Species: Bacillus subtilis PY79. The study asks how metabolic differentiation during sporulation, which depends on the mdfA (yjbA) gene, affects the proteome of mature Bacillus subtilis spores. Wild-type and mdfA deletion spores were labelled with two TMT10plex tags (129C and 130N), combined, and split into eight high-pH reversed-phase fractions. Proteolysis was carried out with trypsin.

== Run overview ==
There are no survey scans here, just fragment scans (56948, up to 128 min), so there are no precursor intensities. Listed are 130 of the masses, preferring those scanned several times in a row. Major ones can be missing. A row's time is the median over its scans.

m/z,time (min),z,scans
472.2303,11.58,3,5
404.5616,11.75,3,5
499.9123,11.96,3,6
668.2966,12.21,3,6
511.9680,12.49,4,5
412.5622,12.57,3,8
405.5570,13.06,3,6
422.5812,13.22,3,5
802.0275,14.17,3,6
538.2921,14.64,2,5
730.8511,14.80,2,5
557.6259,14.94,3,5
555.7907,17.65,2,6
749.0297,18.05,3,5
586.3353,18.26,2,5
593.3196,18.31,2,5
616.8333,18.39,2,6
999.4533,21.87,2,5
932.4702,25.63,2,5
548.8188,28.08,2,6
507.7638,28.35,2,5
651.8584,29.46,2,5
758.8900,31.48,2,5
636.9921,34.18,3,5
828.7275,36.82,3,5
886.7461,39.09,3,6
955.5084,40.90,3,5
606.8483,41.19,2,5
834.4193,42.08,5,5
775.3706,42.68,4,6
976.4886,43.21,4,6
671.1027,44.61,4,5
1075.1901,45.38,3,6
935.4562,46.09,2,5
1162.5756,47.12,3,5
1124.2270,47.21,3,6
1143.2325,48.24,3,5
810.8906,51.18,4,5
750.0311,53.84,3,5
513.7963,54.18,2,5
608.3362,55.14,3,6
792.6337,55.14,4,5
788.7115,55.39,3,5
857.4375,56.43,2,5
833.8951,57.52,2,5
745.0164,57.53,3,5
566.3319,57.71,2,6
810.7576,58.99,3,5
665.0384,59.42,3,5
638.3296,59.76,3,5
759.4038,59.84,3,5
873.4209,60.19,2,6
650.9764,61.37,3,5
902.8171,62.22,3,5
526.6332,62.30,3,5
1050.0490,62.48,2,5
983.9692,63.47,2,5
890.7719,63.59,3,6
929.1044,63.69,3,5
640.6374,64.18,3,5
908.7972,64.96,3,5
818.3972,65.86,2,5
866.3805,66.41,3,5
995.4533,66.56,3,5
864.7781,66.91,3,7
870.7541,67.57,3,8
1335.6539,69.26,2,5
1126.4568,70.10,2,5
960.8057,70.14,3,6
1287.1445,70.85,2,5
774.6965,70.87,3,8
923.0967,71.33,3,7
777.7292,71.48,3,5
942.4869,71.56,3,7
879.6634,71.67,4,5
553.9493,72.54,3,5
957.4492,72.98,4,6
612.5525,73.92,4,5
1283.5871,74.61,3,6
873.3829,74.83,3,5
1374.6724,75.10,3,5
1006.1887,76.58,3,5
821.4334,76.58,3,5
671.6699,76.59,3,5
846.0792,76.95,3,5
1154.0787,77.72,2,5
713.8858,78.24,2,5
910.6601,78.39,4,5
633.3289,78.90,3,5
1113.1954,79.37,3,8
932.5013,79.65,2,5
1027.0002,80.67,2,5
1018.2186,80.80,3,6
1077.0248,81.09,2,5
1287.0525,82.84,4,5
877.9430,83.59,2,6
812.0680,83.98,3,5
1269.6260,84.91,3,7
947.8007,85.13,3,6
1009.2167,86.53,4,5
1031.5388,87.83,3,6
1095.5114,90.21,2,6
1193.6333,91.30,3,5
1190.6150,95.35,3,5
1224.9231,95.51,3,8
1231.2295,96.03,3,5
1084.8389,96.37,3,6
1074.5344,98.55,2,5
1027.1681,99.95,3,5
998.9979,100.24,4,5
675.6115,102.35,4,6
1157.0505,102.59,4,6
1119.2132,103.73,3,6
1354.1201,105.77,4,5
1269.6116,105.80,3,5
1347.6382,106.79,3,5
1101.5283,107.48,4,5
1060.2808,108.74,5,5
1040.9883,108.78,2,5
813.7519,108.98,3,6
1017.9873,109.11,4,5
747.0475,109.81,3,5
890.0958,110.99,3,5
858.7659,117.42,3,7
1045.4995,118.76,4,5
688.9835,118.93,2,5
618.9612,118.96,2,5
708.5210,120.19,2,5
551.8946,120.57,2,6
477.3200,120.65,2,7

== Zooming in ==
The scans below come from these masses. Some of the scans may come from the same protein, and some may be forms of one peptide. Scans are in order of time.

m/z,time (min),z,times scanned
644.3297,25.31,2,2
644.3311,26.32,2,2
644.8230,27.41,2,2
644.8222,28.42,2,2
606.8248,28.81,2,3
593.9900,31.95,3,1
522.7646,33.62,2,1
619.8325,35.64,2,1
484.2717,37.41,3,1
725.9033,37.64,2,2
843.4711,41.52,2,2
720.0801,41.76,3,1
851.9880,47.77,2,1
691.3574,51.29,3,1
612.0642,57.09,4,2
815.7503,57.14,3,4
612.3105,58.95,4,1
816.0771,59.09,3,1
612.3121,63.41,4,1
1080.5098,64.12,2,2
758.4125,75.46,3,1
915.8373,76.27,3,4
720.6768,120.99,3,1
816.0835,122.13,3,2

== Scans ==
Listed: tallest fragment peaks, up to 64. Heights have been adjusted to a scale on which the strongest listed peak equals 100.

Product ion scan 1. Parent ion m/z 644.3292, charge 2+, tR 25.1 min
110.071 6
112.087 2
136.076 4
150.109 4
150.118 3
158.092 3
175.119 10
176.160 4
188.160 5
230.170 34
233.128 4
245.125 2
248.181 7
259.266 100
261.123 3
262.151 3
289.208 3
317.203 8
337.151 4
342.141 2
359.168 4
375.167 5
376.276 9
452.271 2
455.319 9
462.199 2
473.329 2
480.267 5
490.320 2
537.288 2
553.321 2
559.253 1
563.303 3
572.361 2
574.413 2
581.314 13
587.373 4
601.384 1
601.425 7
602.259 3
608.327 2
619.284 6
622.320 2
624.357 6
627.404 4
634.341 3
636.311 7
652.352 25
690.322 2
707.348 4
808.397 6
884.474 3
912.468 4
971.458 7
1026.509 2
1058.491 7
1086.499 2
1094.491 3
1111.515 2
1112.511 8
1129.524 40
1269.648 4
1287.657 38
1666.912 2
Best hit: [TMT6plex]-SYTAPYNSR
Reliability: 0.99
Peak labels: 112.087: Imm-R-17, 136.076: Imm-Y, 158.092: y1-17, 175.119: y1, 230.170: intact tag, 245.125: y2-17, 262.151: y2, 289.208: a1, 317.203: b1, 359.168: y3-17, 375.167: int PYN, 452.271: a2, 462.199: int PYNS, 480.267: b2, 553.321: a3, 563.303: b3-18, 581.314: b3, 619.284: y5-17, 624.357: a4, 634.341: b4-18, 636.311: y5, 652.352: b4, 690.322: y6-17, 707.348: y6, 808.397: y7, 884.474: a6, 912.468: b6, 971.458: y8, 1026.509: b7, 1287.657: parent

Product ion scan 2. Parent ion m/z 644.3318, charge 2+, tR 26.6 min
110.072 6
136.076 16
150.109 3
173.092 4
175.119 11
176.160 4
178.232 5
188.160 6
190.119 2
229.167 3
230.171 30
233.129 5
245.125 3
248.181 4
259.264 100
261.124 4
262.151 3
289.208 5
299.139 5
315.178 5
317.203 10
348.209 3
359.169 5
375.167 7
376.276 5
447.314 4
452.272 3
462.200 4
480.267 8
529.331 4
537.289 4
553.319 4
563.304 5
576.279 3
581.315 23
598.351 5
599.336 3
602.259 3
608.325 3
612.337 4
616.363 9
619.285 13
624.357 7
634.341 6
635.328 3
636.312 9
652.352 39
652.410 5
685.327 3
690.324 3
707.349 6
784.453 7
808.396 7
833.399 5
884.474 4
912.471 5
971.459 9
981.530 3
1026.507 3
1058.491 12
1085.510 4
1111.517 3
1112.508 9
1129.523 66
The same precursor as scan 1, but 2 min later. The peaks in common include that scan's b6, b7, y1, y2, y5, y6, y7 and y8.
Best hit: [TMT6plex]-SYTAPYNSR
Reliability: 0.99
Peak labels: 136.076: Imm-Y, 175.119: y1, 230.171: intact tag, 245.125: y2-17, 262.151: y2, 289.208: a1, 317.203: b1, 359.169: y3-17, 375.167: int PYN, 452.272: a2, 462.200: int PYNS, 480.267: b2, 553.319: a3, 563.304: b3-18, 581.315: b3, 619.285: y5-17, 624.357: a4, 634.341: b4-18, 635.328: parent-18^2, 636.312: y5, 652.352: b4, 690.324: y6-17, 707.349: y6, 808.396: y7, 884.474: a6, 912.471: b6, 971.459: y8, 1026.507: b7

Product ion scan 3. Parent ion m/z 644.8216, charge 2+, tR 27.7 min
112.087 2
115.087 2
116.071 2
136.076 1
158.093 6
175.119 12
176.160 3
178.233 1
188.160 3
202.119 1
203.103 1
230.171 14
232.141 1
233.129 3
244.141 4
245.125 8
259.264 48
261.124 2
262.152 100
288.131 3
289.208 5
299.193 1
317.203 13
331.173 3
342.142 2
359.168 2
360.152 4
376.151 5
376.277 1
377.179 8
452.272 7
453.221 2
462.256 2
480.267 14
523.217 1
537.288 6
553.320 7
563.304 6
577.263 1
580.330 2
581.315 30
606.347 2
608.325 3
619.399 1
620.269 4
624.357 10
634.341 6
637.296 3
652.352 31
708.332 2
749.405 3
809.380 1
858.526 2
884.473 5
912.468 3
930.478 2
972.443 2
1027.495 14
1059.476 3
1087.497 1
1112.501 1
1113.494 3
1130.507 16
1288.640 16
Against scan 2, this peptide measures about 0.98 Da heavier. Shared peaks include scan 2's b1, b2, b3, b4, b6, y1 and y2. Shifted by that mass: scan 2's b7 to 1027.495, y5 to 637.296, y6 to 708.332, y7 to 809.380, y8 to 972.443.
Best hit: [TMT6plex]-SYTAPYN[Deamidated]SR
Reliability: 0.99
Peak labels: 112.087: Imm-R-17, 136.076: Imm-Y, 158.093: y1-17, 175.119: y1, 230.171: intact tag, 233.129: int PY-28, 244.141: y2-18, 245.125: y2-17, 261.124: int PY, 262.152: y2, 289.208: a1, 317.203: b1, 359.168: y3-18, 360.152: y3-17, 376.151: int PYN[Deamidated], 377.179: y3, 452.272: a2, 462.256: b2-18, 480.267: b2, 523.217: y4-17, 553.320: a3, 563.304: b3-18, 581.315: b3, 620.269: y5-17, 624.357: a4, 634.341: b4-18, 637.296: y5, 652.352: b4, 708.332: y6, 749.405: b5, 809.380: y7, 884.473: a6, 912.468: b6, 972.443: y8, 1027.495: b7, 1288.640: parent

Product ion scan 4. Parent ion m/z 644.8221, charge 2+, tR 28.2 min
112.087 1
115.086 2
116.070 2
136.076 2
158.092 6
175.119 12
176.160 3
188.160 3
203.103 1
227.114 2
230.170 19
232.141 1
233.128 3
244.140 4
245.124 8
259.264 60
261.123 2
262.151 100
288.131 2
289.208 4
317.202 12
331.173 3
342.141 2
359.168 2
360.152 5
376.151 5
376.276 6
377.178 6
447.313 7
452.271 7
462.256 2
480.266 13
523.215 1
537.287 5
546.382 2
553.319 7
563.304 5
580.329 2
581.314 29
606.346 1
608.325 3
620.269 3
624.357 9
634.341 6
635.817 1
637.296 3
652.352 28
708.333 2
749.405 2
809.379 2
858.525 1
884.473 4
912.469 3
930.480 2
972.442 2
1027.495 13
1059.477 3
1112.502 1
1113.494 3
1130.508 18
Same precursor as scan 3. Recurring here: that scan's b7, y1, y2, y3, y5, y6, y7 and y8.
Best hit: [TMT6plex]-SYTAPYN[Deamidated]SR
Reliability: 0.99
Peak labels: 112.087: Imm-R-17, 136.076: Imm-Y, 158.092: y1-17, 175.119: y1, 230.170: intact tag, 233.128: int PY-28, 244.140: y2-18, 245.124: y2-17, 261.123: int PY, 262.151: y2, 289.208: a1, 317.202: b1, 359.168: y3-18, 360.152: y3-17, 376.151: int PYN[Deamidated], 377.178: y3, 452.271: a2, 462.256: b2-18, 480.266: b2, 523.215: y4-17, 553.319: a3, 563.304: b3-18, 581.314: b3, 620.269: y5-17, 624.357: a4, 634.341: b4-18, 635.817: parent-18^2, 637.296: y5, 652.352: b4, 708.333: y6, 749.405: b5, 809.379: y7, 884.473: a6, 912.469: b6, 972.442: y8, 1027.495: b7

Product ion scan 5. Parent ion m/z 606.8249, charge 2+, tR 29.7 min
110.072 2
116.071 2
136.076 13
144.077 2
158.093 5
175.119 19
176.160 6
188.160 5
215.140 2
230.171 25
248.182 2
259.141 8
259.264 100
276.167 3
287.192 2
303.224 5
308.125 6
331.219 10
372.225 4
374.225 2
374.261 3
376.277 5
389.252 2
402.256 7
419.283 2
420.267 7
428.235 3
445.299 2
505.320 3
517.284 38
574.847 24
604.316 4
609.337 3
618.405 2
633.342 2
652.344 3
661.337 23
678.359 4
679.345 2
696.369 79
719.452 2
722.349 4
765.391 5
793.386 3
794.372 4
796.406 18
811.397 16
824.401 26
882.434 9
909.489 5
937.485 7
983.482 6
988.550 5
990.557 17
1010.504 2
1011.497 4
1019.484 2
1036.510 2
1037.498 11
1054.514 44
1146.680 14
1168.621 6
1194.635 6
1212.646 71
Best hit: [TMT6plex]-TADSGYLTR
Reliability: 0.99
Peak labels: 136.076: Imm-Y, 158.093: y1-17, 175.119: y1, 215.140: int LT, 230.171: intact tag, 259.141: y2-17, 276.167: y2, 303.224: a1, 308.125: int SGY, 331.219: b1, 372.225: y3-17, 374.261: a2, 389.252: y3, 402.256: b2, 517.284: b3, 604.316: b4, 609.337: y5, 633.342: a5, 661.337: b5, 678.359: y6-18, 679.345: y6-17, 696.369: y6, 793.386: y7-18, 794.372: y7-17, 796.406: a6, 811.397: y7, 824.401: b6, 882.434: y8, 909.489: a7, 937.485: b7, 1212.646: parent

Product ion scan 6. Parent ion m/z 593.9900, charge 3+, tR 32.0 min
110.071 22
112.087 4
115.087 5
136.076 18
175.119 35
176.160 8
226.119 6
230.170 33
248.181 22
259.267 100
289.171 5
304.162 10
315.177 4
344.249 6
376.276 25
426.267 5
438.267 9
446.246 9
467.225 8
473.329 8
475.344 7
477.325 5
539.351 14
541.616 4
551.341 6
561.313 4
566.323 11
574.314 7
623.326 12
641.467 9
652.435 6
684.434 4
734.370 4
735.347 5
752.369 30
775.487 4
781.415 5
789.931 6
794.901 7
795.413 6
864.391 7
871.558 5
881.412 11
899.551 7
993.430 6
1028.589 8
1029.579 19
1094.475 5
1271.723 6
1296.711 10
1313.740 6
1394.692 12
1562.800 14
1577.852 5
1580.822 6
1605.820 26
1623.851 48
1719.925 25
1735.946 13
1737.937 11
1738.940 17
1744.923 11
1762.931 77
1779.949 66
Best hit: [TMT6plex]-RGLITEEERYER
Reliability: 0.99
Peak labels: 112.087: Imm-R-17, 136.076: Imm-Y, 175.119: y1, 230.170: intact tag, 304.162: y2, 426.267: b2-17, 467.225: y3, 539.351: b3-17, 623.326: y4, 652.435: b4-17, 735.347: y5-17, 752.369: y5, 864.391: y6-17, 871.558: a6, 881.412: y6, 899.551: b6, 993.430: y7-17, 1028.589: b7, 1094.475: y8-17, 1296.711: b9-17, 1313.740: b9, 1394.692: y11, 1779.949: parent

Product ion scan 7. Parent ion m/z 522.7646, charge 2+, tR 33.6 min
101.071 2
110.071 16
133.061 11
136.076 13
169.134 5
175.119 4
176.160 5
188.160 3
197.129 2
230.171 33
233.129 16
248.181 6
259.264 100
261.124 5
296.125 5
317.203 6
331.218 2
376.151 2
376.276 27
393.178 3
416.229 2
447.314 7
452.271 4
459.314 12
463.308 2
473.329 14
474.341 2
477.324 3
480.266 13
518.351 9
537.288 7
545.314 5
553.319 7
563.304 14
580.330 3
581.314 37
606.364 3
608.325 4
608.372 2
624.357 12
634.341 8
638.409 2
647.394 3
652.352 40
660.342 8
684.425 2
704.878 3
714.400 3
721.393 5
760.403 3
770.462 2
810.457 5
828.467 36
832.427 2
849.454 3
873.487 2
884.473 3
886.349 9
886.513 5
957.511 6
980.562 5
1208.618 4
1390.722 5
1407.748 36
Against scan 1, the neutral mass is about 243.13 Da lighter. Shared peaks include that scan's b1, b2, b3 and b4. Shifted by that mass: that scan's y5 to 393.178 (y3 here).
Best hit: [TMT6plex]-SYTAPYN
Reliability: 0.99
Peak labels: 133.061: y1, 136.076: Imm-Y, 230.171: intact tag, 296.125: y2, 317.203: b1, 376.151: y3-17, 393.178: y3, 452.271: a2, 480.266: b2, 553.319: a3, 563.304: b3-18, 581.314: b3, 624.357: a4, 634.341: b4-18, 652.352: b4

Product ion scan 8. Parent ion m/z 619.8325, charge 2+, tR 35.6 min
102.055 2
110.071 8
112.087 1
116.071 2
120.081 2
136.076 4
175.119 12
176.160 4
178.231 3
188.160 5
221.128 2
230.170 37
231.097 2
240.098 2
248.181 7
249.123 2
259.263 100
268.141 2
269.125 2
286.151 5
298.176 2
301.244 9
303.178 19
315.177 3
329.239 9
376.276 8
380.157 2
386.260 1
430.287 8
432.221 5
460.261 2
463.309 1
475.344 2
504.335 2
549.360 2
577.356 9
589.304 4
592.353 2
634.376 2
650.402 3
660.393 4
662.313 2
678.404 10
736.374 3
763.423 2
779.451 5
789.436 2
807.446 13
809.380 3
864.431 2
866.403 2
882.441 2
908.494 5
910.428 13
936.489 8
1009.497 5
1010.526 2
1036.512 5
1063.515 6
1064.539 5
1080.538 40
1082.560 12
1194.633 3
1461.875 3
Best hit: [TMT6plex]-VTFTEEQR
Reliability: 0.99
Peak labels: 102.055: Imm-E, 112.087: Imm-R-17, 120.081: Imm-F, 175.119: y1, 230.170: intact tag, 286.151: y2-17, 301.244: a1, 303.178: y2, 329.239: b1, 430.287: b2, 432.221: y3, 549.360: a3, 577.356: b3, 660.393: b4-18, 662.313: y5, 678.404: b4, 779.451: a5, 789.436: b5-18, 807.446: b5, 809.380: y6, 908.494: a6, 910.428: y7, 936.489: b6, 1064.539: b7

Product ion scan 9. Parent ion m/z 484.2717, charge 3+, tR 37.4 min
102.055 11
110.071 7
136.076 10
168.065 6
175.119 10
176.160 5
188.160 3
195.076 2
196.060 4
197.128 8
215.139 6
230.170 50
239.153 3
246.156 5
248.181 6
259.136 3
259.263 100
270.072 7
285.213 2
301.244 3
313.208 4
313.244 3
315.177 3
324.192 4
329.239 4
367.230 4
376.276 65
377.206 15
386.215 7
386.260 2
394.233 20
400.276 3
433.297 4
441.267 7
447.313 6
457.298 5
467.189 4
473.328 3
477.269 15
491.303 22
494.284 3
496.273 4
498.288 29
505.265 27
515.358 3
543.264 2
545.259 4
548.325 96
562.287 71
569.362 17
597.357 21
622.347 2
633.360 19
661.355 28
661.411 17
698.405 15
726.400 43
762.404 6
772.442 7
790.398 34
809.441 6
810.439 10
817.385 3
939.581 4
Best hit: [TMT6plex]-M[Oxidation]QGVEIGDK[TMT6plex]
Reliability: 0.99
Peak labels: 102.055: Imm-E, 230.170: intact tag, 246.156: y2^2, 376.276: y1, 377.206: b1, 441.267: b2-64, 477.269: a2, 491.303: y2, 498.288: b3-64, 505.265: b2, 545.259: b3-17, 548.325: y3, 562.287: b3, 597.357: b4-64, 633.360: a4, 661.355: b4, 661.411: y4, 726.400: b5-64, 762.404: a5, 772.442: y5-18, 790.398: b5

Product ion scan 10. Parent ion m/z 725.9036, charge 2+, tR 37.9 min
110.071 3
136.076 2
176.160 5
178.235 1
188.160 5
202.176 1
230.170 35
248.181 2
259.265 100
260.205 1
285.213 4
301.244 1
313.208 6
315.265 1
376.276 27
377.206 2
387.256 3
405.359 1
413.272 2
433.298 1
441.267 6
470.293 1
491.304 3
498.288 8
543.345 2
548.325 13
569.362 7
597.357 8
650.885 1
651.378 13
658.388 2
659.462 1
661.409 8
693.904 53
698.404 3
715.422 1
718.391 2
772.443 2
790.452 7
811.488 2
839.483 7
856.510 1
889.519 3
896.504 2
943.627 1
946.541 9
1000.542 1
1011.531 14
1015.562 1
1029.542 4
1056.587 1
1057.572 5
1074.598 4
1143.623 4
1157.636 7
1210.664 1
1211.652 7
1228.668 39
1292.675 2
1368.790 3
Same neutral mass as scan 9, in a different charge state and at about the same time. The peaks in common include that scan's b1, y1, y2, y3 and y4.
Best hit: [TMT6plex]-M[Oxidation]QGVEIGDK[TMT6plex]
Reliability: 0.99
Peak labels: 230.170: intact tag, 376.276: y1, 377.206: b1, 441.267: b2-64, 491.304: y2, 498.288: b3-64, 548.325: y3, 597.357: b4-64, 661.409: y4, 693.904: parent-64^2, 772.443: y5-18, 790.452: y5, 839.483: b6-64, 889.519: y6, 896.504: b7-64, 946.541: y7, 1011.531: b8-64, 1056.587: y8-18, 1057.572: y8-17, 1074.598: y8

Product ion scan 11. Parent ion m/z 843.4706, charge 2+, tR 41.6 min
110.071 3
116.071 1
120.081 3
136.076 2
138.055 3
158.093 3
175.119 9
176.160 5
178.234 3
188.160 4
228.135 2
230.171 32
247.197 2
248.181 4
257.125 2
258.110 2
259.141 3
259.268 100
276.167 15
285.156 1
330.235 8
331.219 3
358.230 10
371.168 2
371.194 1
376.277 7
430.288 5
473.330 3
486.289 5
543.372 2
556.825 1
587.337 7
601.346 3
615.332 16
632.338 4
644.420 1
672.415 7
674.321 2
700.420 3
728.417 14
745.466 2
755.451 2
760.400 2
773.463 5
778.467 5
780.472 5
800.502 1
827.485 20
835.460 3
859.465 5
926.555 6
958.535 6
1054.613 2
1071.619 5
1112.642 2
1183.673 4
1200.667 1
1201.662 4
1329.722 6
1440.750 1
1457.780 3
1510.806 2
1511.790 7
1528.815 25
Best hit: [TMT6plex]-QQEIVVQGAVETR
Reliability: 0.99
Peak labels: 158.093: y1-17, 175.119: y1, 228.135: int GAV, 230.171: intact tag, 257.125: int QGA, 259.141: y2-17, 276.167: y2, 285.156: int VQG, 330.235: a1, 358.230: b1, 371.194: int QEI, 486.289: b2, 587.337: a3, 615.332: b3, 632.338: y6, 700.420: a4, 728.417: b4, 760.400: y7, 827.485: b5, 859.465: y8, 926.555: b6, 958.535: y9, 1054.613: b7, 1071.619: y10, 1200.667: y11

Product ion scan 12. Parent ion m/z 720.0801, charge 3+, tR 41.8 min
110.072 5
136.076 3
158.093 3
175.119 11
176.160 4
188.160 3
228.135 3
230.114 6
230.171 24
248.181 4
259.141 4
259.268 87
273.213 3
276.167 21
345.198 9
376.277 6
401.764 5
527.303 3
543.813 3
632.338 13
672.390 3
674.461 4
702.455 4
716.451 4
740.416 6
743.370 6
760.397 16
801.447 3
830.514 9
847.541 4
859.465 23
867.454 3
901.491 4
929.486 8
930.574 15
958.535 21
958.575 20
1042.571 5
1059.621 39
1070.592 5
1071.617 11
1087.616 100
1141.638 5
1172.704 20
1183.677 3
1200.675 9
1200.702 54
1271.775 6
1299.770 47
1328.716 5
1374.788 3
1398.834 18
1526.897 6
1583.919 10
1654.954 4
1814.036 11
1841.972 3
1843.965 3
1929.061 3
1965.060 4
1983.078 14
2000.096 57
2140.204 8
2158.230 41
Against scan 11, this peptide measures about 472.29 Da heavier. Shared peaks include that scan's y1, y2, y6, y7, y8, y9 and y10. Moved by the same mass: scan 11's b1 to 830.514 (b3 here), b2 to 958.575 (b4 here), b3 to 1087.616 (b5 here), b4 to 1200.702 (b6 here), b5 to 1299.770 (b7 here).
Best hit: [TMT6plex]-DK[TMT6plex]QQEIVVQGAVETR
Reliability: 0.99
Peak labels: 158.093: y1-17, 175.119: y1, 228.135: int VQ, 230.171: intact tag, 259.141: y2-17, 276.167: y2, 345.198: b1, 527.303: y10-18^2, 632.338: y6, 674.461: a2, 702.455: b2, 743.370: y7-17, 760.397: y7, 830.514: b3, 859.465: y8, 930.574: a4, 958.535: y9, 958.575: b4, 1059.621: a5, 1070.592: b5-17, 1071.617: y10, 1087.616: b5, 1172.704: a6, 1183.677: b6-17, 1200.702: b6, 1271.775: a7, 1299.770: b7, 1328.716: y12, 1398.834: b8, 1526.897: b9, 1583.919: b10, 1654.954: b11, 1814.036: y14, 2158.230: parent

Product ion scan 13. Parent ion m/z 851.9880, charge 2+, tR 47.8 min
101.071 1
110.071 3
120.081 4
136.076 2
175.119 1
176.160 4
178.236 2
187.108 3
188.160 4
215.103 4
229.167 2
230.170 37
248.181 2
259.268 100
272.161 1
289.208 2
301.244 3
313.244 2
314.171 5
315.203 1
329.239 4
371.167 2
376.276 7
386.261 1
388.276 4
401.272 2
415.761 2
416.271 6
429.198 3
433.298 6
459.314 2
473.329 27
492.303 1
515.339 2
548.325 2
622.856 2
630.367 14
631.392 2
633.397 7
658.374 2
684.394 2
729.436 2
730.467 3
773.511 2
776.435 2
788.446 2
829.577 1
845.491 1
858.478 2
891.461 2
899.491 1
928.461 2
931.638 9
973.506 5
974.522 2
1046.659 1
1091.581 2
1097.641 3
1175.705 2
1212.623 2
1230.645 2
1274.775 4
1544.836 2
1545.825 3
Best hit: [TMT6plex]-GQ[Deamidated]VLTEGSIDPK[TMT6plex]
Reliability: 0.25
Peak labels: 230.170: intact tag, 376.276: y1, 473.329: y2, 729.436: b5, 845.491: y6, 858.478: b6, 1212.623: b10-18, 1230.645: b10

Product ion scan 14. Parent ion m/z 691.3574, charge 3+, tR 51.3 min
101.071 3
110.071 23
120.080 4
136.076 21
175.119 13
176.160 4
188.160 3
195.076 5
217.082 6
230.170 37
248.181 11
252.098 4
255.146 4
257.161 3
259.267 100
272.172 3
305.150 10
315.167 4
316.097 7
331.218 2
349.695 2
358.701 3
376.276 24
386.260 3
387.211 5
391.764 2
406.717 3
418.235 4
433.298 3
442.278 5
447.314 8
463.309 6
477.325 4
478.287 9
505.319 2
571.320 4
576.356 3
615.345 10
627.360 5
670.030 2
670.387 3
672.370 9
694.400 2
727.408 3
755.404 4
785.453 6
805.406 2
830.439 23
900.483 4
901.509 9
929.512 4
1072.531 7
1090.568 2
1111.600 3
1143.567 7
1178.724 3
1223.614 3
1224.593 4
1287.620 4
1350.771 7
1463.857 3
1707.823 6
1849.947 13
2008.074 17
Best hit: [TMT6plex]-TFHTGGVAGDDITQ[Deamidated]GLPR
Reliability: 0.99
Peak labels: 110.071: Imm-H, 120.080: Imm-F, 175.119: y1, 230.170: intact tag, 255.146: y2-17, 272.172: y2, 315.167: int TGGV, 331.218: b1, 349.695: b4-18^2, 358.701: b4^2, 387.211: b5^2, 406.717: b6-18^2, 442.278: y4, 478.287: b2, 571.320: y5, 615.345: b3, 672.370: y6, 755.404: b5-18, 785.453: y7, 830.439: b6, 900.483: y8, 901.509: a7, 929.512: b7, 1072.531: y10, 1143.567: y11, 1287.620: b11

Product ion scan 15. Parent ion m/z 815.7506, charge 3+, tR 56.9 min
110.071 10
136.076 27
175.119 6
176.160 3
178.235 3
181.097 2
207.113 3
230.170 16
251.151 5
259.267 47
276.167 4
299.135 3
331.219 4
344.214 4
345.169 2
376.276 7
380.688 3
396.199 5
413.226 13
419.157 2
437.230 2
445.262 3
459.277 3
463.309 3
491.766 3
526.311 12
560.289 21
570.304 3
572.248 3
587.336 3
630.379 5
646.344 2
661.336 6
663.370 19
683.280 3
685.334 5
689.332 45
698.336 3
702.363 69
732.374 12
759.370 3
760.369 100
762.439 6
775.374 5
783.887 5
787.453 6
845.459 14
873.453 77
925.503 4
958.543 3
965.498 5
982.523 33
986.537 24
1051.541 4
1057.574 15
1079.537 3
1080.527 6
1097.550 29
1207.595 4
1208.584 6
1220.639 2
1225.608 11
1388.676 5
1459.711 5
Best hit: [TMT6plex]-NTDEALLAYQN[Deamidated]GYVHLHTR
Reliability: 0.99
Peak labels: 110.071: Imm-H, 136.076: Imm-Y, 175.119: y1, 230.170: intact tag, 251.151: int HL, 276.167: y2, 344.214: b1, 396.199: y3-17, 413.226: y3, 445.262: b2, 491.766: y8^2, 526.311: y4, 560.289: b3, 646.344: y5-17, 661.336: a4, 663.370: y5, 689.332: b4, 732.374: a5, 760.369: b5, 762.439: y6, 845.459: a6, 873.453: b6, 925.503: y7, 958.543: a7, 965.498: y8-17, 982.523: y8, 986.537: b7, 1057.574: b8, 1079.537: y9-18, 1080.527: y9-17, 1097.550: y9, 1207.595: y10-18, 1208.584: y10-17, 1220.639: b9, 1225.608: y10, 1388.676: y11, 1459.711: y12

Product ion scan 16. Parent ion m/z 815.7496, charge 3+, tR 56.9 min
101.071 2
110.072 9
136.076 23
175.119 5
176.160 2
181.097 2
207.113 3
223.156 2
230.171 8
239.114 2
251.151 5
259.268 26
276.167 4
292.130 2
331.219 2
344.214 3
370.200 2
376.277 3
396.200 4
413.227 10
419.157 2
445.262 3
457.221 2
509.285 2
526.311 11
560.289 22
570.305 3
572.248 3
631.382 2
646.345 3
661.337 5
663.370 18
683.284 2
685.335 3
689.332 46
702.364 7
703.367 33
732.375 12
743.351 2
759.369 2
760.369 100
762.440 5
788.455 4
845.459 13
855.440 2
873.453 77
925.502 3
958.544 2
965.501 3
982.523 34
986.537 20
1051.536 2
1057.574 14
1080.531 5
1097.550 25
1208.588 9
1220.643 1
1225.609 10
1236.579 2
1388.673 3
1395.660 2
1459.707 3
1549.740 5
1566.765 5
The same precursor as scan 15 and at about the same time. Recurring here: that scan's y5, y6, y7, y8, y9, y10, y11 and y12.
Best hit: [TMT6plex]-NTDEALLAYQN[Deamidated]GYVHLHTR
Reliability: 0.99
Peak labels: 101.071: Imm-Q, 110.072: Imm-H, 136.076: Imm-Y, 175.119: y1, 223.156: int HL-28, 230.171: intact tag, 239.114: int HT, 251.151: int HL, 276.167: y2, 292.130: int YQ, 344.214: b1, 396.200: y3-17, 413.227: y3, 445.262: b2, 457.221: int GYVH, 509.285: y4-17, 526.311: y4, 560.289: b3, 646.345: y5-17, 661.337: a4, 663.370: y5, 689.332: b4, 732.375: a5, 760.369: b5, 762.440: y6, 845.459: a6, 855.440: b6-18, 873.453: b6, 925.502: y7, 958.544: a7, 965.501: y8-17, 982.523: y8, 986.537: b7, 1057.574: b8, 1080.531: y9-17, 1097.550: y9, 1208.588: y10-17, 1220.643: b9, 1225.609: y10, 1388.673: y11, 1459.707: y12

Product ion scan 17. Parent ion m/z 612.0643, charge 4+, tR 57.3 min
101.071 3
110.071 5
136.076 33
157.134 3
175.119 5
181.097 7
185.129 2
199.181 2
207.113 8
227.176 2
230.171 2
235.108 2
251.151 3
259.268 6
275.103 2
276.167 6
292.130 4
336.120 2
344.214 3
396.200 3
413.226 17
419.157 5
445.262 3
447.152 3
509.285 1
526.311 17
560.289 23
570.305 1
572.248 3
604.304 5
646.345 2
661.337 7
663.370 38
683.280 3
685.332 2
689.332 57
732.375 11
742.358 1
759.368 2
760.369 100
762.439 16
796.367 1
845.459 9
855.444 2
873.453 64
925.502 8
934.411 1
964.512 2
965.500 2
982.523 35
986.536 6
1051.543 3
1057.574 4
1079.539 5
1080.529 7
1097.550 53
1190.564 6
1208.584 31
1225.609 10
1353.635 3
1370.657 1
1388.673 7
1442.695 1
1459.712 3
The same neutral mass as scan 16, in a different charge state and at about the same time. The peaks in common include scan 16's y5, y6, y7, y8, y9, y10, y11 and y12.
Best hit: [TMT6plex]-NTDEALLAYQN[Deamidated]GYVHLHTR
Reliability: 0.99
Peak labels: 101.071: Imm-Q, 110.071: Imm-H, 136.076: Imm-Y, 157.134: int AL-28, 175.119: y1, 185.129: int AL, 199.181: int LL-28, 207.113: int AY-28, 227.176: int LL, 230.171: intact tag, 235.108: int AY, 251.151: int HL, 276.167: y2, 292.130: int YQ, 336.120: int N[Deamidated]GY, 344.214: b1, 396.200: y3-17, 413.226: y3, 445.262: b2, 509.285: y4-17, 526.311: y4, 560.289: b3, 604.304: y10-18^2, 646.345: y5-17, 661.337: a4, 663.370: y5, 689.332: b4, 732.375: a5, 742.358: b5-18, 760.369: b5, 762.439: y6, 845.459: a6, 855.444: b6-18, 873.453: b6, 925.502: y7, 964.512: y8-18, 965.500: y8-17, 982.523: y8, 986.536: b7, 1057.574: b8, 1079.539: y9-18, 1080.529: y9-17, 1097.550: y9, 1208.584: y10-17, 1225.609: y10, 1370.657: y11-18, 1388.673: y11, 1442.695: y12-17, 1459.712: y12

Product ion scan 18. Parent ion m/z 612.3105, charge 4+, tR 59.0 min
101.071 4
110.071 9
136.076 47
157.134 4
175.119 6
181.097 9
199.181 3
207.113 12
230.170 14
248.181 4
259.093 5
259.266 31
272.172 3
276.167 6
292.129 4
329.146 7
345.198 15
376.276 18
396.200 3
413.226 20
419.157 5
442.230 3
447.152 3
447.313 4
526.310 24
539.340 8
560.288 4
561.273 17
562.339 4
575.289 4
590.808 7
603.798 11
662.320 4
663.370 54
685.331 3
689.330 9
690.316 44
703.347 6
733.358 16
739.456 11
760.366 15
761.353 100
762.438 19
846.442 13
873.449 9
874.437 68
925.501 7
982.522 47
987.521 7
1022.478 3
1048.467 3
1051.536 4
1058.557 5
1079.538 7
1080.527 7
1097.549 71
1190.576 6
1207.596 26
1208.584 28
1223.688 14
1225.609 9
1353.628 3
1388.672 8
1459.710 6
Compared with scan 15, the neutral mass is about 0.98 Da heavier. Recurring here: that scan's y5, y6, y7, y8, y9, y10, y11 and y12. Shifted by that mass: that scan's b1 to 345.198, b3 to 561.273, b4 to 690.316, b5 to 761.353, b6 to 874.437.
Best hit: [TMT6plex]-N[Deamidated]TDEALLAYQN[Deamidated]GYVHLHTR
Reliability: 0.99
Peak labels: 101.071: Imm-Q, 110.071: Imm-H, 136.076: Imm-Y, 175.119: y1, 230.170: intact tag, 276.167: y2, 292.129: int YQ, 345.198: b1, 396.200: y3-17, 413.226: y3, 526.310: y4, 561.273: b3, 662.320: a4, 663.370: y5, 690.316: b4, 733.358: a5, 761.353: b5, 762.438: y6, 846.442: a6, 874.437: b6, 925.501: y7, 982.522: y8, 987.521: b7, 1058.557: b8, 1079.538: y9-18, 1080.527: y9-17, 1097.549: y9, 1207.596: y10-18, 1208.584: y10-17, 1225.609: y10, 1388.672: y11, 1459.710: y12

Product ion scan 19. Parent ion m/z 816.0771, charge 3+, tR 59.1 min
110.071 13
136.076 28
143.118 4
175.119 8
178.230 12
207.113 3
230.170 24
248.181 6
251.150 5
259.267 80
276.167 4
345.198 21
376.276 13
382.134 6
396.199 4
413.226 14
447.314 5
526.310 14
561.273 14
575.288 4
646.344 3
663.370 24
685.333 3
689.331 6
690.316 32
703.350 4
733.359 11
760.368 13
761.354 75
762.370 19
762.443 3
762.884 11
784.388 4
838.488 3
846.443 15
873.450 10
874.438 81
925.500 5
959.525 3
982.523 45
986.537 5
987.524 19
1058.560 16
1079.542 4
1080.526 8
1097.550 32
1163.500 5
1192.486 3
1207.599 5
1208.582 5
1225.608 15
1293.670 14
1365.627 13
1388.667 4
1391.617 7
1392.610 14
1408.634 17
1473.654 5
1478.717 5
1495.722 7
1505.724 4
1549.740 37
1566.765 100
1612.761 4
Same neutral mass as scan 18, at another charge and at about the same time. The peaks in common include scan 18's y4, y5, y6, y7, y8, y9, y10 and y11.
Best hit: [TMT6plex]-N[Deamidated]TDEALLAYQN[Deamidated]GYVHLHTR
Reliability: 0.99
Peak labels: 110.071: Imm-H, 136.076: Imm-Y, 175.119: y1, 230.170: intact tag, 251.150: int HL, 276.167: y2, 345.198: b1, 396.199: y3-17, 413.226: y3, 526.310: y4, 561.273: b3, 646.344: y5-17, 663.370: y5, 690.316: b4, 733.359: a5, 761.354: b5, 762.443: y6, 846.443: a6, 874.438: b6, 925.500: y7, 959.525: a7, 982.523: y8, 987.524: b7, 1058.560: b8, 1079.542: y9-18, 1080.526: y9-17, 1097.550: y9, 1207.599: y10-18, 1208.582: y10-17, 1225.608: y10, 1388.667: y11

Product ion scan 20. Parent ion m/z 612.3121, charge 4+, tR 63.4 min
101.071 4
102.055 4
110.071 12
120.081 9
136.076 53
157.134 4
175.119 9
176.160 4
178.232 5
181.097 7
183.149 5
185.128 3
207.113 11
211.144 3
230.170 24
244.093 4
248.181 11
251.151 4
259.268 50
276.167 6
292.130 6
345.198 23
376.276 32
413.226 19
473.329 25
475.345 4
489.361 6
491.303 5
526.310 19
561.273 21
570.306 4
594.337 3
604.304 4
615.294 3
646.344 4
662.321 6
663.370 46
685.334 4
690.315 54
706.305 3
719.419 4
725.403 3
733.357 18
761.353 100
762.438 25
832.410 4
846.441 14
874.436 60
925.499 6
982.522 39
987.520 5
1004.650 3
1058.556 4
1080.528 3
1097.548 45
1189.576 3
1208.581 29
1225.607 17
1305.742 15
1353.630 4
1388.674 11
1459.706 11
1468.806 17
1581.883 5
The same precursor as scan 18, but 4 min later. Shared peaks include that scan's y5, y6, y7, y8, y9, y10, y11 and y12.
Best hit: [TMT6plex]-N[Deamidated]TDEALLAYQN[Deamidated]GYVHLHTR
Reliability: 0.99
Peak labels: 101.071: Imm-Q, 102.055: Imm-E, 110.071: Imm-H, 136.076: Imm-Y, 157.134: int AL-28, 175.119: y1, 185.128: int AL, 230.170: intact tag, 244.093: int QN[Deamidated], 251.151: int HL, 276.167: y2, 292.130: int YQ, 345.198: b1, 413.226: y3, 526.310: y4, 561.273: b3, 604.304: y10-18^2, 646.344: y5-17, 662.321: a4, 663.370: y5, 690.315: b4, 733.357: a5, 761.353: b5, 762.438: y6, 846.441: a6, 874.436: b6, 925.499: y7, 982.522: y8, 987.520: b7, 1058.556: b8, 1080.528: y9-17, 1097.548: y9, 1208.581: y10-17, 1225.607: y10, 1388.674: y11, 1459.706: y12

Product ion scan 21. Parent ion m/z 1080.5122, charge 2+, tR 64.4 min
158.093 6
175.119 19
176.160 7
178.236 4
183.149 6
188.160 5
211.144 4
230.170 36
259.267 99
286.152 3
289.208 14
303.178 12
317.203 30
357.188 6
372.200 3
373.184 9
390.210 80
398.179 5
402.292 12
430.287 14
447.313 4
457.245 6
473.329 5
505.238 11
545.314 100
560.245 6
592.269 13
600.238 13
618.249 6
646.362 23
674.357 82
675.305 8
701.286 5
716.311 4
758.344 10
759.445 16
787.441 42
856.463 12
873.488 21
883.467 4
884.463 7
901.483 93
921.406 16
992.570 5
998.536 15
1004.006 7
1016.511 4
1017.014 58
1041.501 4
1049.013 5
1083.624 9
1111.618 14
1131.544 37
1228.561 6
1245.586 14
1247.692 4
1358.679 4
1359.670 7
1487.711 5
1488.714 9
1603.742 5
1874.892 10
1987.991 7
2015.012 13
Best hit: [TMT6plex]-SLDELNPIYM[Oxidation]M[Oxidation]SDSGAR
Reliability: 0.99
Peak labels: 158.093: y1-17, 175.119: y1, 183.149: int PI-28, 211.144: int PI, 230.170: intact tag, 286.152: y3-17, 289.208: a1, 303.178: y3, 317.203: b1, 372.200: y4-18, 373.184: y4-17, 390.210: y4, 402.292: a2, 430.287: b2, 505.238: y5, 545.314: b3, 592.269: y6, 646.362: a4, 674.357: b4, 675.305: y7-64, 759.445: a5, 787.441: b5, 873.488: a6, 883.467: b6-18, 884.463: b6-17, 901.483: b6, 998.536: b7, 1083.624: a8, 1111.618: b8

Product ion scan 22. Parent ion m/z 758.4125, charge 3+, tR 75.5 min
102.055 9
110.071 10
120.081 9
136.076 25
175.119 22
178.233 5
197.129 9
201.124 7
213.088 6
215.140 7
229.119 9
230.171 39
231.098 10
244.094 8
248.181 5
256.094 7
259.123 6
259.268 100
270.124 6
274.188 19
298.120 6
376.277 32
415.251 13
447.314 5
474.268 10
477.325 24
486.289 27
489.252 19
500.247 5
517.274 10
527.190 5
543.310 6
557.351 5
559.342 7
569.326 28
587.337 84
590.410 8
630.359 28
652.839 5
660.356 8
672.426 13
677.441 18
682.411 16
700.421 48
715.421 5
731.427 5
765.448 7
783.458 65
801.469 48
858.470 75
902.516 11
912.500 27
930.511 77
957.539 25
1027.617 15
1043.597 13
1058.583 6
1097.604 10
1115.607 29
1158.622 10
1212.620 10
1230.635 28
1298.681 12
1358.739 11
Best hit: [TMT6plex]-GQATITEIDGTVVEINEVR
Reliability: 0.99
Peak labels: 102.055: Imm-E, 175.119: y1, 197.129: int TI-18, 201.124: int TV, 213.088: int TE-18, 215.140: int TI, 229.119: int ID, 230.171: intact tag, 231.098: int TE, 244.094: int NE, 274.188: y2, 415.251: b2, 486.289: b3, 500.247: y4-17, 517.274: y4, 559.342: a4, 569.326: b4-18, 587.337: b4, 630.359: y5, 672.426: a5, 682.411: b5-18, 700.421: b5, 783.458: b6-18, 801.469: b6, 858.470: y7, 902.516: a7, 912.500: b7-18, 930.511: b7, 957.539: y8, 1043.597: b8, 1058.583: y9, 1097.604: y10-18, 1115.607: y10, 1158.622: b9, 1212.620: y11-18, 1230.635: y11, 1298.681: b11-18

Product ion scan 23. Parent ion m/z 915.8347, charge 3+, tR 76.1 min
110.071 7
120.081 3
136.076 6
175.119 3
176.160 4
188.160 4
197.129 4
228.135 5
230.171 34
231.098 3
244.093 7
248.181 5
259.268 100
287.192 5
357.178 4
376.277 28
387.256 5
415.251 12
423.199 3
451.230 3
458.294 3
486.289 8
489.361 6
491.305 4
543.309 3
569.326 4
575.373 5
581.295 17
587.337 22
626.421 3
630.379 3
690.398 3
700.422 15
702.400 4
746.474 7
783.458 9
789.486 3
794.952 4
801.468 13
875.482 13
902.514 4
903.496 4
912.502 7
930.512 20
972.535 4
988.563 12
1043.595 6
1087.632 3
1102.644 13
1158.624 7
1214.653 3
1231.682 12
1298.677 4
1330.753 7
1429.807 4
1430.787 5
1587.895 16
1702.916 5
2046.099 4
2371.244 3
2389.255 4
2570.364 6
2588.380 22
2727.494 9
Compared with scan 22, this peptide measures about 472.27 Da heavier. Shared peaks include scan 22's b2, b3, b4, b5, b6, b7, b8 and b9. Moved by the same mass: that scan's y5 to 1102.644 (y7 here), y7 to 1330.753 (y9 here), y10 to 1587.895 (y12 here), y11 to 1702.916 (y13 here).
Best hit: [TMT6plex]-GQATITEIDGTVVEINEVRDK[TMT6plex]
Reliability: 0.90
Peak labels: 228.135: int IN, 230.171: intact tag, 231.098: int TE, 244.093: int NE, 287.192: b1, 357.178: int EIN, 376.277: y1, 387.256: a2, 415.251: b2, 458.294: a3, 486.289: b3, 491.305: y2, 543.309: y7-17^2, 569.326: b4-18, 587.337: b4, 630.379: y3-17, 700.422: b5, 746.474: y4, 783.458: b6-18, 801.468: b6, 902.514: a7, 912.502: b7-18, 930.512: b7, 972.535: y6-17, 1043.595: b8, 1102.644: y7, 1158.624: b9, 1214.653: y8-17, 1231.682: y8, 1298.677: b11-18, 1330.753: y9, 1587.895: y12, 1702.916: y13, 2046.099: y16

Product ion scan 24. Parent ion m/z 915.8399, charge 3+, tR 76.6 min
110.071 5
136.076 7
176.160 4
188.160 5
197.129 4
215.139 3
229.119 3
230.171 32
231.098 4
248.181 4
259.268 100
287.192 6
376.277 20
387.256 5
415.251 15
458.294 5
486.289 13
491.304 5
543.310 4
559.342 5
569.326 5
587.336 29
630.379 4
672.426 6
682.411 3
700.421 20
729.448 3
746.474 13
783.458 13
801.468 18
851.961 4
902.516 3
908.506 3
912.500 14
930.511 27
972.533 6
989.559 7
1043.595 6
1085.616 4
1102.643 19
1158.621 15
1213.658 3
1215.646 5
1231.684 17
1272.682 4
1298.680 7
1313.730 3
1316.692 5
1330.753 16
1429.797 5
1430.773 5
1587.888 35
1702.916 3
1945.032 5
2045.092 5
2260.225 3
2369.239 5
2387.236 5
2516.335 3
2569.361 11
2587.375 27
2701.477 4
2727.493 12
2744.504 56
The same precursor as scan 23. Recurring here: that scan's y1, y2, y4, y7, y8, y9, y12 and y13.
Best hit: [TMT6plex]-GQATITEIDGTVVEINEVRDK[TMT6plex]
Reliability: 0.99
Peak labels: 197.129: int TI-18, 215.139: int TI, 229.119: int ID, 230.171: intact tag, 231.098: int TE, 287.192: b1, 376.277: y1, 387.256: a2, 415.251: b2, 458.294: a3, 486.289: b3, 491.304: y2, 543.310: y7-17^2, 559.342: a4, 569.326: b4-18, 587.336: b4, 630.379: y3-17, 672.426: a5, 682.411: b5-18, 700.421: b5, 729.448: y4-17, 746.474: y4, 783.458: b6-18, 801.468: b6, 851.961: y13^2, 902.516: a7, 908.506: y14^2, 912.500: b7-18, 930.511: b7, 972.533: y6-17, 989.559: y6, 1043.595: b8, 1085.616: y7-17, 1102.643: y7, 1158.621: b9, 1215.646: b10, 1231.684: y8, 1298.680: b11-18, 1313.730: y9-17, 1316.692: b11, 1330.753: y9, 1587.888: y12, 1702.916: y13, 1945.032: y15, 2260.225: y18

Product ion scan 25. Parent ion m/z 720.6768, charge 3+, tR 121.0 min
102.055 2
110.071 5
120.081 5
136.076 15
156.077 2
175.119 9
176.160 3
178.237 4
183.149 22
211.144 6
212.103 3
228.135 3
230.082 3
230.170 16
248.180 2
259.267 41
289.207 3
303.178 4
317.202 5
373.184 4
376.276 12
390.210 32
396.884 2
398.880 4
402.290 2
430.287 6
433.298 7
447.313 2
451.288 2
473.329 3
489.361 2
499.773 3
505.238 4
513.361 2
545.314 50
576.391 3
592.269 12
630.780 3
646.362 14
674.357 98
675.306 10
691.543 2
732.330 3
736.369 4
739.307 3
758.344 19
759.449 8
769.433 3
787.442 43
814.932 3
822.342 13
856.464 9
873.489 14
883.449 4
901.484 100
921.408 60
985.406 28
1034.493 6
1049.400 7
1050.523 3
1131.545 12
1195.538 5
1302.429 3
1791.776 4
The same neutral mass as scan 21, at another charge, but 57 min later. Shared peaks include that scan's b4, b5, b6, y1, y3, y4, y5 and y6.
Best hit: [TMT6plex]-SLDELNPIYM[Oxidation]M[Oxidation]SDSGAR
Reliability: 0.99
Peak labels: 102.055: Imm-E, 136.076: Imm-Y, 175.119: y1, 183.149: int PI-28, 211.144: int PI, 212.103: int NP, 228.135: int LN, 230.170: intact tag, 289.207: a1, 303.178: y3, 317.202: b1, 373.184: y4-17, 390.210: y4, 402.290: a2, 430.287: b2, 505.238: y5, 545.314: b3, 592.269: y6, 646.362: a4, 674.357: b4, 675.306: y7-64, 739.307: y7, 759.449: a5, 769.433: b5-18, 787.442: b5, 822.342: y8-64, 873.489: a6, 901.484: b6, 985.406: y9-64, 1049.400: y9, 1195.538: y11-64

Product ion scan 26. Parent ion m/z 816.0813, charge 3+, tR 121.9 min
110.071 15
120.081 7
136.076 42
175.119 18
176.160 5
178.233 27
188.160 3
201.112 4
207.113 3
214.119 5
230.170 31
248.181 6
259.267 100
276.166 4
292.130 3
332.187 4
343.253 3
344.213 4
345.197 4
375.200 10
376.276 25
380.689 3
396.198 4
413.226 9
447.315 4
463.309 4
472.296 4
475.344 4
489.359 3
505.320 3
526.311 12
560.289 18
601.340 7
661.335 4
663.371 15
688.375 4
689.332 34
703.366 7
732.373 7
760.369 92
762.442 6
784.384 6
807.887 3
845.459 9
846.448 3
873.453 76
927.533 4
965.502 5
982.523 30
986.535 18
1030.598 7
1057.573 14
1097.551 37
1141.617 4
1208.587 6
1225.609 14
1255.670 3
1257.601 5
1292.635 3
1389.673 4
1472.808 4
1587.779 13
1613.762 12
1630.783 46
Best hit: [TMT6plex]-NTDEALLAYQN[Deamidated]GYVHLHTR as its M+1 isotope
Reliability: 0.85
Peak labels: 110.071: Imm-H, 136.076: Imm-Y, 175.119: y1, 230.170: intact tag, 276.166: y2, 292.130: int YQ, 332.187: y5^2, 344.213: b1, 396.198: y3-17, 413.226: y3, 526.311: y4, 560.289: b3, 661.335: a4, 663.371: y5, 689.332: b4, 732.373: a5, 760.369: b5, 762.442: y6, 845.459: a6, 873.453: b6, 965.502: y8-17, 982.523: y8, 986.535: b7, 1057.573: b8, 1097.551: y9, 1208.587: y10-17, 1225.609: y10

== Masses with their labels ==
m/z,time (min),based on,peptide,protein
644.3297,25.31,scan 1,[TMT6plex]-SYTAPYNSR,rpoC
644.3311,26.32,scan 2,[TMT6plex]-SYTAPYNSR,rpoC
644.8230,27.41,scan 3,[TMT6plex]-SYTAPYN[Deamidated]SR,rpoC
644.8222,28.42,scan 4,[TMT6plex]-SYTAPYN[Deamidated]SR,rpoC
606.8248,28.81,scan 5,[TMT6plex]-TADSGYLTR,rpoC
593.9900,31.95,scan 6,[TMT6plex]-RGLITEEERYER,rpoC
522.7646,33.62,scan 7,[TMT6plex]-SYTAPYN,rpoC
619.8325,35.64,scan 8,[TMT6plex]-VTFTEEQR,rpoC
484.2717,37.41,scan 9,[TMT6plex]-M[Oxidation]QGVEIGDK[TMT6plex],rpoC
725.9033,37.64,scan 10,[TMT6plex]-M[Oxidation]QGVEIGDK[TMT6plex],rpoC
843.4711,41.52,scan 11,[TMT6plex]-QQEIVVQGAVETR,rpoC
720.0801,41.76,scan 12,[TMT6plex]-DK[TMT6plex]QQEIVVQGAVETR,rpoC
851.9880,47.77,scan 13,[TMT6plex]-GQ[Deamidated]VLTEGSIDPK[TMT6plex] (only a guess),"rpoC, if the peptide is right"
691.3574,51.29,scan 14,[TMT6plex]-TFHTGGVAGDDITQ[Deamidated]GLPR,rpoC
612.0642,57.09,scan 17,[TMT6plex]-NTDEALLAYQN[Deamidated]GYVHLHTR,rpoC
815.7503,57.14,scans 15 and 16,[TMT6plex]-NTDEALLAYQN[Deamidated]GYVHLHTR,rpoC
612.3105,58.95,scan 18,[TMT6plex]-N[Deamidated]TDEALLAYQN[Deamidated]GYVHLHTR,rpoC
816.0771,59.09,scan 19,[TMT6plex]-N[Deamidated]TDEALLAYQN[Deamidated]GYVHLHTR,rpoC
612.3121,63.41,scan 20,[TMT6plex]-N[Deamidated]TDEALLAYQN[Deamidated]GYVHLHTR,rpoC
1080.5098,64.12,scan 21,[TMT6plex]-SLDELNPIYM[Oxidation]M[Oxidation]SDSGAR,rpoC
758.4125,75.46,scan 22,[TMT6plex]-GQATITEIDGTVVEINEVR,rpoC
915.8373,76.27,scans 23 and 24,[TMT6plex]-GQATITEIDGTVVEINEVRDK[TMT6plex],rpoC
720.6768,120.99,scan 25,[TMT6plex]-SLDELNPIYM[Oxidation]M[Oxidation]SDSGAR,rpoC
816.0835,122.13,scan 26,[TMT6plex]-NTDEALLAYQN[Deamidated]GYVHLHTR as its M+1 isotope,rpoC

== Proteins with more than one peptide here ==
- Scans 1, 2, 3, 4, 5, 6, 7, 8, 9, 10, 11, 12, 14, 15, 16, 17, 18, 19, 20, 21, 22, 23, 24, 25 and 26: 13 peptides of DNA-directed RNA polymerase subunit beta' (rpoC, P37871). These scans cover residues 518-536, 547-554, 689-700, 719-735, 794-802, 938-955, 967-1009 and 1057-1065 of its 1199 residues. Scan 13 may belong here too.